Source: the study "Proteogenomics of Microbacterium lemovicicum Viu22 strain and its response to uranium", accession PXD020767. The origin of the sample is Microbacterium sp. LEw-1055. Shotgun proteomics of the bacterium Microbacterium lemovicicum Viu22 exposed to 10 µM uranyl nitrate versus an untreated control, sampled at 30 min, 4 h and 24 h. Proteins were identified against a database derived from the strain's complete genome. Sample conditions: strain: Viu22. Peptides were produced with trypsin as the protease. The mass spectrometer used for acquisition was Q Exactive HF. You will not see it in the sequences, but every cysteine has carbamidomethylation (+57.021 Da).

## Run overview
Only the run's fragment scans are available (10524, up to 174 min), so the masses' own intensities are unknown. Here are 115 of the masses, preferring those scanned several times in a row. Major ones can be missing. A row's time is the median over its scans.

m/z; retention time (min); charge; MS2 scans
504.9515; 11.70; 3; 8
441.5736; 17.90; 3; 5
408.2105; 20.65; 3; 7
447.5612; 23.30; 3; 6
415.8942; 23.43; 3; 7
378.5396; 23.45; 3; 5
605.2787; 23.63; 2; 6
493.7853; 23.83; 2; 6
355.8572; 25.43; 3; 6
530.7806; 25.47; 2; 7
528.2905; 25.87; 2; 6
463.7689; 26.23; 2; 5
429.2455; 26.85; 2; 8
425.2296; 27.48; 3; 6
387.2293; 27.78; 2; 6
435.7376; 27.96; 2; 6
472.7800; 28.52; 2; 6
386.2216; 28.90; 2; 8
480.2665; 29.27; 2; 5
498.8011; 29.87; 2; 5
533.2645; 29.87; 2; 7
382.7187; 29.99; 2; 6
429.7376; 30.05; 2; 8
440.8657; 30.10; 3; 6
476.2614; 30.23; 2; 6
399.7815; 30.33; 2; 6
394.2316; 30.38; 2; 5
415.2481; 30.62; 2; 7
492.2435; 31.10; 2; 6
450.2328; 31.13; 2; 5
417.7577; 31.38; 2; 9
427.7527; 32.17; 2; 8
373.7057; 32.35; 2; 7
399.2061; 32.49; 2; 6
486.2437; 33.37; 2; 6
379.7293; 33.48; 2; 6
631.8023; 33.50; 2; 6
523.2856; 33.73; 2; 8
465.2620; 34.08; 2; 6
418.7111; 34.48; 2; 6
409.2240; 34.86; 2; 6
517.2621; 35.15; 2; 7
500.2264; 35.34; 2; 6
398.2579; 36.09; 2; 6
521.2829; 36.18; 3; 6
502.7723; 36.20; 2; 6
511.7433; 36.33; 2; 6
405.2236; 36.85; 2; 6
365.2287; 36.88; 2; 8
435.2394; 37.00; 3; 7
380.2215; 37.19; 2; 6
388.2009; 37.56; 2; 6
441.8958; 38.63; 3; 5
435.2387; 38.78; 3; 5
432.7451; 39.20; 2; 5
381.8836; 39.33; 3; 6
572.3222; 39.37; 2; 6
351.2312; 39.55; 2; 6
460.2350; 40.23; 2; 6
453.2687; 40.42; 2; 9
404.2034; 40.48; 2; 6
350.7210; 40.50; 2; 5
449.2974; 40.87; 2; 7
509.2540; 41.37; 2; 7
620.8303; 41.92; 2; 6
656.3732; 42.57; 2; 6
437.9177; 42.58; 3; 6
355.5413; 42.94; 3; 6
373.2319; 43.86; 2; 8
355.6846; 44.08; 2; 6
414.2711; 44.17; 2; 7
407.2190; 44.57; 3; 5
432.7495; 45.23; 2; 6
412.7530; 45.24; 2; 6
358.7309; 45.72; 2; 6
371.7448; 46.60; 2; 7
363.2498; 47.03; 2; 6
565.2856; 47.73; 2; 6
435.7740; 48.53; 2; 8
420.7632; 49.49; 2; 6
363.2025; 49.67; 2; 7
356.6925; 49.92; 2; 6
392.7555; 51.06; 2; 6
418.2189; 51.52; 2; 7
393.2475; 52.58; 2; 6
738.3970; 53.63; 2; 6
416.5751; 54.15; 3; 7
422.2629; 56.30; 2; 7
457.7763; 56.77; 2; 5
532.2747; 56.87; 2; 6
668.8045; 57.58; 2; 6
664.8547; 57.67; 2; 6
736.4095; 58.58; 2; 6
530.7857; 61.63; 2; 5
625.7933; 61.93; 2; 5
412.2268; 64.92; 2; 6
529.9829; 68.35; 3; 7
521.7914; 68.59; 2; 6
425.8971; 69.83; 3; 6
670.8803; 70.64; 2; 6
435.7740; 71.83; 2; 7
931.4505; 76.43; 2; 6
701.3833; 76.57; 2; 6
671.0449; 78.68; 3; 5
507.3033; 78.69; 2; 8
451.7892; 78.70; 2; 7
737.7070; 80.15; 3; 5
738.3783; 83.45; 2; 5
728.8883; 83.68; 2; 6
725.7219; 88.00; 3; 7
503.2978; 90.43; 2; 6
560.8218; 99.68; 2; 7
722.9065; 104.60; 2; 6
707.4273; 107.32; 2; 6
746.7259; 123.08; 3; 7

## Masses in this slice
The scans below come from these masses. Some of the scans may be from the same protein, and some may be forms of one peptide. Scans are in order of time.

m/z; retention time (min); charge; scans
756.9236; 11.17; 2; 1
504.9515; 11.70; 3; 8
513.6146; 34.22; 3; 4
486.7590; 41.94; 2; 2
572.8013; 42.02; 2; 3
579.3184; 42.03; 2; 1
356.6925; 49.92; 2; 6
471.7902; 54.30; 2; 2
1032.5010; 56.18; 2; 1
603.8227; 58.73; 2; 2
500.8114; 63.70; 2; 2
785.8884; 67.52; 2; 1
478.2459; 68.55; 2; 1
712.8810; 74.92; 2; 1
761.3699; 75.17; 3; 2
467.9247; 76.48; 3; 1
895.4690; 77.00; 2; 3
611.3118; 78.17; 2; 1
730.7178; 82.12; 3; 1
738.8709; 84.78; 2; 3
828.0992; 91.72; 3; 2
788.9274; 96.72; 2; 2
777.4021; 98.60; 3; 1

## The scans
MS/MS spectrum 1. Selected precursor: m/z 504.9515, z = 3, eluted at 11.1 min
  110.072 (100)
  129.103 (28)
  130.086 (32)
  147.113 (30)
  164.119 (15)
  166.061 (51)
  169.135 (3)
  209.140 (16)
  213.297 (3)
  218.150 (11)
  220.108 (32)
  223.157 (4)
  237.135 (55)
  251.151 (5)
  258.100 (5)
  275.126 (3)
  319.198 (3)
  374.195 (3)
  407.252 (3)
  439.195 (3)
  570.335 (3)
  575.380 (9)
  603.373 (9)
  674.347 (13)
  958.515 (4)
Peptide call: VHHLRPVPGSNTAK
Confidence in the match: very likely, 90%
Not ruled out: none
Peak labels:
147.113  y1
218.150  y2
319.198  y3
674.347  y7
570.335  y11^2
237.135  b2
374.195  b3
129.103  y1-18
130.086  y1-17
209.140  a2
223.157  HL-28 internal
251.151  HL internal
275.126  HH internal
407.252  HLR internal
110.072  immonium H

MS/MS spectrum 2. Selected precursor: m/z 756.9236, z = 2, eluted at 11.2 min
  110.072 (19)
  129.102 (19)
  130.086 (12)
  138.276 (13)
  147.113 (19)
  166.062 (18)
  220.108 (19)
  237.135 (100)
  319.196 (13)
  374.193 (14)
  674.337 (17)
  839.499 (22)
Same neutral mass as scan 1, in a different charge state and at about the same time. Shared peaks include scan 1's b2, b3, y1, y3 and y7.
Peptide call: VHHLRPVPGSNTAK
Confidence in the match: very likely, 90%
Not ruled out: none
Peak labels:
147.113  y1
319.196  y3
674.337  y7
237.135  b2
374.193  b3
839.499  b7
129.102  y1-18
130.086  y1-17
110.072  immonium H

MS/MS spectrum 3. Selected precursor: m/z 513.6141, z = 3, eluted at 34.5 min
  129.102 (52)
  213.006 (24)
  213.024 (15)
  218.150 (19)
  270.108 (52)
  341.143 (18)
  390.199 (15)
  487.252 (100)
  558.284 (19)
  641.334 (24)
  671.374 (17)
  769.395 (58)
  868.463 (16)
Peptide call: RLNQEQVLAPGDAK
Confidence in the match: near certain, 99%
Not ruled out: none
Peak labels:
218.150  y2
390.199  y4
487.252  y5
558.284  y6
671.374  y7
641.334  b5
769.395  b6
868.463  b7
129.102  y1-18
270.108  PGD internal
341.143  APGD internal

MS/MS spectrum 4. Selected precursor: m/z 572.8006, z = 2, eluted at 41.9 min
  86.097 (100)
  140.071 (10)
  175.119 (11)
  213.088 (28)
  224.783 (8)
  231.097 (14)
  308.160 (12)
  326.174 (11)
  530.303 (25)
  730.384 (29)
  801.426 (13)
Peptide call: ETLAAEGINAR
Confidence in the match: near certain, 99%
Not ruled out: none
Peak labels:
175.119  y1
530.303  y5
730.384  y7
801.426  y8
231.097  b2
213.088  b2-18
326.174  b3-18
86.097  immonium L/I

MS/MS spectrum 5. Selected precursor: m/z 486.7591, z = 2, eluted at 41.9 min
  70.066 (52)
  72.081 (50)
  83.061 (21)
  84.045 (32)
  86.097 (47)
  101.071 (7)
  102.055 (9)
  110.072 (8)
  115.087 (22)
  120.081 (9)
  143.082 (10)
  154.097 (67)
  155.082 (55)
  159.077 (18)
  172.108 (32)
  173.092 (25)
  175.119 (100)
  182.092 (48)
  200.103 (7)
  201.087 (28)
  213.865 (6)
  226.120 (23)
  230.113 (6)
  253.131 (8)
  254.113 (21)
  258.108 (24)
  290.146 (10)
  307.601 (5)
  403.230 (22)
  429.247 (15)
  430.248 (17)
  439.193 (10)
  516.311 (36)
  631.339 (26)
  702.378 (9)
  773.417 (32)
Peptide call: QAAADLIDR
Confidence in the match: near certain, 99%
Not ruled out: none
Peak labels:
175.119  y1
290.146  y2
403.230  y3
516.311  y4
631.339  y5
702.378  y6
773.417  y7
200.103  b2
182.092  b2-18
253.131  b3-18
254.113  b3-17
439.193  b5-18
101.071  a1
172.108  a2
115.087  AA-28 internal
143.082  AA internal
258.108  AAD internal
84.045  immonium Q-17
86.097  immonium L/I

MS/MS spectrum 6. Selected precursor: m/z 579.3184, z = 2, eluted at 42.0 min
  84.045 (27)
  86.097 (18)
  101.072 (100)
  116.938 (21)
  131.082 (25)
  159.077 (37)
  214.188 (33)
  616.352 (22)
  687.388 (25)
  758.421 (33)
Peptide call: SAQLAAEAIQR
Confidence in the match: very likely, 90%
Not ruled out: none
Peak labels:
616.352  y5
687.388  y6
758.421  y7
159.077  b2
131.082  a2
84.045  immonium E-18
86.097  immonium L/I
101.072  immonium Q

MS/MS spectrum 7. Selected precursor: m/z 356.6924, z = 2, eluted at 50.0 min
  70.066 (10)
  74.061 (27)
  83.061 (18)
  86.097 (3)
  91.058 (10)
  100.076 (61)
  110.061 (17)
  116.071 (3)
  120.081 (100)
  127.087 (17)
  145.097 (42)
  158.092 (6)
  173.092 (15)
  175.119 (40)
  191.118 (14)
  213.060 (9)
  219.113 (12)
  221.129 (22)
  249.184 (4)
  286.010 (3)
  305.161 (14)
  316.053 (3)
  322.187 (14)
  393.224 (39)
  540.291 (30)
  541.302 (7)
Peptide call: no confident match

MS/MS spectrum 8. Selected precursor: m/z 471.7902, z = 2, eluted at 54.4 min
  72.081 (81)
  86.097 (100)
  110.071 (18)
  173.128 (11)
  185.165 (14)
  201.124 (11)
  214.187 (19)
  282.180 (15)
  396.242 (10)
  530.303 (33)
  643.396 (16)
Peptide call: ISVIGVGAAR
Confidence in the match: very likely, 90%
Not ruled out: none
Peak labels:
530.303  y6
643.396  y7
201.124  b2
282.180  b3-18
173.128  a2
72.081  immonium V
86.097  immonium L/I

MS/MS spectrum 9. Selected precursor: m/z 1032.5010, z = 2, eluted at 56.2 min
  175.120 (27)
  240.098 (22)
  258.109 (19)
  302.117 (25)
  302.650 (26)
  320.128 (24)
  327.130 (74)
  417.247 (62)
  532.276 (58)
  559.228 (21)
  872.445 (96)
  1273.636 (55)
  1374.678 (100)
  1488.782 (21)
Peptide call: EQSMTITGGSSLPKDDIER
Confidence in the match: very likely, 90%
Not ruled out: none
Peak labels:
175.120  y1
417.247  y3
532.276  y4
872.445  y7
1273.636  y12
1374.678  y13
258.109  b2
240.098  b2-18
327.130  b3-18
559.228  b5-18
302.117  SMT-18 internal
320.128  SMT internal

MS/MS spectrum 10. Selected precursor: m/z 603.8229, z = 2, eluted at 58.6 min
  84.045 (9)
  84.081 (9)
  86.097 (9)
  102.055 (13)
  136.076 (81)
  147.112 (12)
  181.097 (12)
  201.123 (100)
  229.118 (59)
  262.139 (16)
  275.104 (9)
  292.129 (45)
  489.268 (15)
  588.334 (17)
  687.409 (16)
Peptide call: VEYQVVNLDK
Confidence in the match: near certain, 99%
Not ruled out: none
Peak labels:
147.112  y1
262.139  y2
489.268  y4
588.334  y5
687.409  y6
229.118  b2
201.123  a2
292.129  YQ internal
84.045  immonium E-18
84.081  immonium K-17
86.097  immonium L/I
102.055  immonium E
136.076  immonium Y

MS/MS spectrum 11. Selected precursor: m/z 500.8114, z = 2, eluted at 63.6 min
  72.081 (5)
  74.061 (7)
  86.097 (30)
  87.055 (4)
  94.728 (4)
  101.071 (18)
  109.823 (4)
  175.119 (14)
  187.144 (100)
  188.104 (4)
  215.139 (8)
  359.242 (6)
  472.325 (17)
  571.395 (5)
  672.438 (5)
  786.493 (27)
Peptide call: TLNTVLLAR
Confidence in the match: near certain, 99%
Not ruled out: none
Peak labels:
175.119  y1
359.242  y3
472.325  y4
571.395  y5
672.438  y6
786.493  y7
215.139  b2
74.061  a1
187.144  a2
72.081  immonium V
86.097  immonium L/I
87.055  immonium N

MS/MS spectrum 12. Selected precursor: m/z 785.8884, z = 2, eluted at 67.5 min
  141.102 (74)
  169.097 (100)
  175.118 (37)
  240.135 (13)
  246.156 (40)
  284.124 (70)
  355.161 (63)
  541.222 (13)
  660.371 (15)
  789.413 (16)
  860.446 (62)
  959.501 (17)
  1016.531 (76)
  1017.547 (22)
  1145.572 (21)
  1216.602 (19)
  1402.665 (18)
Peptide call: APADAEGVAELTAEAR
Confidence in the match: near certain, 99%
Not ruled out: none
Peak labels:
175.118  y1
246.156  y2
660.371  y6
789.413  y7
860.446  y8
959.501  y9
1016.531  y10
1145.572  y11
1216.602  y12
1402.665  y14
169.097  b2
240.135  b3
355.161  b4
141.102  a2
284.124  PAD internal
541.222  PADAEG internal

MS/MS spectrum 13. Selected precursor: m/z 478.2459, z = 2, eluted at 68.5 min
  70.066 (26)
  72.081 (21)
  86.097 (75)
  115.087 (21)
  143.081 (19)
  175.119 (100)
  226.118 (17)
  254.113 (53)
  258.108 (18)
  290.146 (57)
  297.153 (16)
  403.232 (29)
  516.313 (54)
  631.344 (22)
Relative to scan 5, this peptide measures about 17.03 Da lighter. Recurring here: that scan's y1, y2, y3, y4 and y5.
Peptide call: [-17.0265]-QAAADLIDR
Confidence in the match: near certain, 99%
Not ruled out: none
Peak labels:
175.119  y1
290.146  y2
403.232  y3
516.313  y4
631.344  y5
254.113  b3
226.118  a3
115.087  AA-28 internal
143.081  AA internal
258.108  AAD internal
86.097  immonium L/I

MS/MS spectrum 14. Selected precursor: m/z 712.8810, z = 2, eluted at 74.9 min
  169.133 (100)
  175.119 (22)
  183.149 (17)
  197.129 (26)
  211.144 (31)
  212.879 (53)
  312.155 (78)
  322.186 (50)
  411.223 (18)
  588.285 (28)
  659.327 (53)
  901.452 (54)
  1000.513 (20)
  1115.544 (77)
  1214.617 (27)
Peptide call: IPVDVELAHEFR
Confidence in the match: near certain, 99%
Not ruled out: none
Peak labels:
175.119  y1
322.186  y2
588.285  y4
659.327  y5
901.452  y7
1000.513  y8
1115.544  y9
1214.617  y10
211.144  b2
183.149  a2
169.133  PV-28 internal
197.129  PV internal
312.155  PVD internal
411.223  PVDV internal

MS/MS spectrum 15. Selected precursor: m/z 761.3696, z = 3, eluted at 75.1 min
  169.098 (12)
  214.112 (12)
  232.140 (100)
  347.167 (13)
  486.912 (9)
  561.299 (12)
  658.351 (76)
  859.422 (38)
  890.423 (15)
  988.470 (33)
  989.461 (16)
Peptide call: KFAEDVAEFGTVESNPTIDGR
Confidence in the match: very likely, 90%
Not ruled out: none
Peak labels:
232.140  y2
347.167  y3
561.299  y5
658.351  y6
859.422  y8
988.470  y9
890.423  b8

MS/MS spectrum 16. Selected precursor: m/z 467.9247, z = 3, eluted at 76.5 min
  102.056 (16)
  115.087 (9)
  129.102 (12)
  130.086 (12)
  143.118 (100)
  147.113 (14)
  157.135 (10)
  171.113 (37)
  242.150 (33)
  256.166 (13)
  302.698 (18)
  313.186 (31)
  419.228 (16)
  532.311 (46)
Peptide call: AVAAISDELLNSAK
Confidence in the match: very likely, 90%
Not ruled out: none
Peak labels:
147.113  y1
419.228  y4
532.311  y5
171.113  b2
242.150  b3
313.186  b4
129.102  y1-18
130.086  y1-17
143.118  a2
256.166  AAI internal
102.056  immonium E

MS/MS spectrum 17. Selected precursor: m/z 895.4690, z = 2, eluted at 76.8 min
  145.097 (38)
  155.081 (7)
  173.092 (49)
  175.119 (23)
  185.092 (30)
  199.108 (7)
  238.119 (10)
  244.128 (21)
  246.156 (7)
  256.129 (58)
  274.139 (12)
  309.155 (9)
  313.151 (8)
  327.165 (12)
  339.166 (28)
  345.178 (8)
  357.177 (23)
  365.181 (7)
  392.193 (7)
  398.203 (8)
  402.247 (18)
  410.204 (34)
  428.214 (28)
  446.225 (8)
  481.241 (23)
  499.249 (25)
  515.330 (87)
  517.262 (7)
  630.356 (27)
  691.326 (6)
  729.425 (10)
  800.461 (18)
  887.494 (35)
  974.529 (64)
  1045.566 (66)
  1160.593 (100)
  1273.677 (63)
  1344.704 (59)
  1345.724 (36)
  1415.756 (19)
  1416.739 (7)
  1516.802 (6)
Peptide call: TATTAALDASSAVDLGVAR
Confidence in the match: near certain, 99%
Not ruled out: none
Peak labels:
175.119  y1
246.156  y2
402.247  y4
515.330  y5
729.425  y7
800.461  y8
887.494  y9
974.529  y10
1045.566  y11
1273.677  y13
1344.704  y14
1415.756  y15
1516.802  y16
173.092  b2
274.139  b3
446.225  b5
517.262  b6
1160.593  b13
155.081  b2-18
256.129  b3-18
357.177  b4-18
428.214  b5-18
499.249  b6-18
145.097  a2
244.128  TAA internal
345.178  ATTA internal

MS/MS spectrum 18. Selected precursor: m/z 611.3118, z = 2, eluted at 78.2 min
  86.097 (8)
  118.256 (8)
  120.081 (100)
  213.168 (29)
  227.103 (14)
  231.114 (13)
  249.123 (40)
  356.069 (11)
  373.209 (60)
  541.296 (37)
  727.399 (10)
Peptide call: EFAFSVPAPEK
Confidence in the match: very likely, 90%
Not ruled out: none
Peak labels:
373.209  y3
541.296  y5
727.399  y7
249.123  a2
227.103  PE internal
120.081  immonium F

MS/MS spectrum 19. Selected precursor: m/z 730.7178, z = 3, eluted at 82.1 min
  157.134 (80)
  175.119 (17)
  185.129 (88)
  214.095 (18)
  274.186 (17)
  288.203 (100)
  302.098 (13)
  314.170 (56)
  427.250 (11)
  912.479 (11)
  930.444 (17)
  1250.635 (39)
Peptide call: ALEILGDEVPDHLKEAGDLR
Confidence in the match: very likely, 90%
Not ruled out: none
Peak labels:
175.119  y1
288.203  y2
1250.635  y11
185.129  b2
314.170  b3
427.250  b4
157.134  a2
302.098  GDE internal

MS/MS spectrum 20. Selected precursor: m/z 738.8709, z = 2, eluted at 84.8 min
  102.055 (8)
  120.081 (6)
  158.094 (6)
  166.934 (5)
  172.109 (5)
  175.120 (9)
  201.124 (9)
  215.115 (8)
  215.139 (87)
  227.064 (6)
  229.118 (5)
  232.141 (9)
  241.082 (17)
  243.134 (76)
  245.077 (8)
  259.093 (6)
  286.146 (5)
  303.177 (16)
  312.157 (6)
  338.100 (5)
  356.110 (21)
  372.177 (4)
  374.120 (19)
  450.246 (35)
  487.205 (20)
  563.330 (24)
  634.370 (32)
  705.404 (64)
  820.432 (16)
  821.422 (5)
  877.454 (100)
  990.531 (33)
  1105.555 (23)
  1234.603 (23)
Peptide call: IEEDLGDAAIFAGR
Confidence in the match: near certain, 99%
Not ruled out: none
Peak labels:
175.120  y1
232.141  y2
303.177  y3
450.246  y4
563.330  y5
634.370  y6
705.404  y7
820.432  y8
877.454  y9
990.531  y10
1105.555  y11
1234.603  y12
243.134  b2
372.177  b3
487.205  b4
158.094  y1-17
215.115  y2-17
215.139  a2
201.124  DL-28 internal
227.064  ED-18 internal
229.118  DL internal
241.082  EE-18 internal
245.077  ED internal
259.093  EE internal
356.110  EED-18 internal
374.120  EED internal
102.055  immonium E
120.081  immonium F

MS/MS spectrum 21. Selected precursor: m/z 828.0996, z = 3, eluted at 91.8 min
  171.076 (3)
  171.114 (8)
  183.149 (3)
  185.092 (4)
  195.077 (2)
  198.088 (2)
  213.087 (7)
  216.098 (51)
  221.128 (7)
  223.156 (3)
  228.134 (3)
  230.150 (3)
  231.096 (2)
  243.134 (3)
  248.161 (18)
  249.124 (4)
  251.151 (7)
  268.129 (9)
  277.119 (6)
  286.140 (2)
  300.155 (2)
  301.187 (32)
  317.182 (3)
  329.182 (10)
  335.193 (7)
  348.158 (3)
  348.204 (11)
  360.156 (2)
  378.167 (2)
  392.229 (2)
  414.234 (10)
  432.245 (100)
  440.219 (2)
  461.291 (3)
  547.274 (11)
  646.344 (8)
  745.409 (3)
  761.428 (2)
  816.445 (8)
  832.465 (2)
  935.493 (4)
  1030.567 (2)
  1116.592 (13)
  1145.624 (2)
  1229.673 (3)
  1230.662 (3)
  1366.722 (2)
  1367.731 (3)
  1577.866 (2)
Peptide call: TGGIETFEAPIHISNVAVVDPSTK
Confidence in the match: very likely, 90%
Not ruled out: none
Peak labels:
248.161  y2
335.193  y3
432.245  y4
547.274  y5
646.344  y6
745.409  y7
816.445  y8
1116.592  y11
1229.673  y12
216.098  b3
329.182  b4
230.150  y2-18
317.182  y3-18
414.234  y4-18
198.088  b3-18
440.219  b5-18
301.187  a4
171.114  GI internal
185.092  PS internal
213.087  DP internal
221.128  TF-28 internal
223.156  IH-28 internal
228.134  GGI internal
231.096  ET internal
243.134  IE internal
249.124  TF internal
251.151  IH internal
268.129  PST-18 internal
277.119  FE internal
286.140  PST internal
300.155  GIE internal
348.158  FEA internal
348.204  PIH internal
360.156  ETF-18 internal
378.167  ETF internal
461.291  PIHI internal

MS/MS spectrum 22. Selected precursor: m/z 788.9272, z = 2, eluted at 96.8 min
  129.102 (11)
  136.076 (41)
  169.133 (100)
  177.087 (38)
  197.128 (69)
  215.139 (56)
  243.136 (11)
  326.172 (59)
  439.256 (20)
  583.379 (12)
Peptide call: EIPVEILKVDTYTG
Confidence in the match: toss-up, 60%
Not ruled out: none
Peak labels:
177.087  y2
243.136  b2
439.256  b4
215.139  a2
326.172  PVE internal
136.076  immonium Y

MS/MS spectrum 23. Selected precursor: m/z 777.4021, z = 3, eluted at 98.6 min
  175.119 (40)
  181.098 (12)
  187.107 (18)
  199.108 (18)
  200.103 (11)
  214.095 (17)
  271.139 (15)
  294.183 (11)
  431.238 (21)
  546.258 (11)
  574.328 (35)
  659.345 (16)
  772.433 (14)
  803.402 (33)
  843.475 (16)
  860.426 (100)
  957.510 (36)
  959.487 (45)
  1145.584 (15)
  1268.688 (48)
Peptide call: unidentified
Several fragments fit a peptide of similar m/z: SVAQALTEVDGLSVVGGGDSAAAVR (3+), giving y1 175.119, b2 187.107, y6 574.328, y9 803.402, y10 860.426, y11 959.487, y13 1145.584

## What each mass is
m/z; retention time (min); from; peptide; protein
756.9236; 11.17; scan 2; VHHLRPVPGSNTAK; a variant or close relative of rplO
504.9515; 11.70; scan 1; VHHLRPVPGSNTAK; a variant or close relative of rplO
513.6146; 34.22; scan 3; RLNQEQVLAPGDAK; -
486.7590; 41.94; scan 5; QAAADLIDR; -
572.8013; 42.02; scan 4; ETLAAEGINAR; -
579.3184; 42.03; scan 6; SAQLAAEAIQR; -
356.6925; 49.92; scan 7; unassigned; -
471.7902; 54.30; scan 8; ISVIGVGAAR; -
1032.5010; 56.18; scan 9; EQSMTITGGSSLPKDDIER; -
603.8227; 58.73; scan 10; VEYQVVNLDK; rplO
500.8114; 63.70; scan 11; TLNTVLLAR; -
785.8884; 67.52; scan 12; APADAEGVAELTAEAR; -
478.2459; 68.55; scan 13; [-17.0265]-QAAADLIDR; -
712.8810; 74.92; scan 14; IPVDVELAHEFR; -
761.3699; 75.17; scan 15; KFAEDVAEFGTVESNPTIDGR; infC
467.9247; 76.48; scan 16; AVAAISDELLNSAK; -
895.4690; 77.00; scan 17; TATTAALDASSAVDLGVAR; -
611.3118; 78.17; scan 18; EFAFSVPAPEK; -
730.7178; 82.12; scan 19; ALEILGDEVPDHLKEAGDLR; -
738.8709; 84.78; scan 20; IEEDLGDAAIFAGR; -
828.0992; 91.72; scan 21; TGGIETFEAPIHISNVAVVDPSTK; -
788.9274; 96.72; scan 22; EIPVEILKVDTYTG (uncertain); -
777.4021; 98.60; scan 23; unassigned; -

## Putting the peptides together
- Scans 1, 2 and 10: 2 peptides of Large ribosomal subunit protein uL15 (rplO, A0A4Y3QFX1, Microbacterium testaceum) or of its close relatives.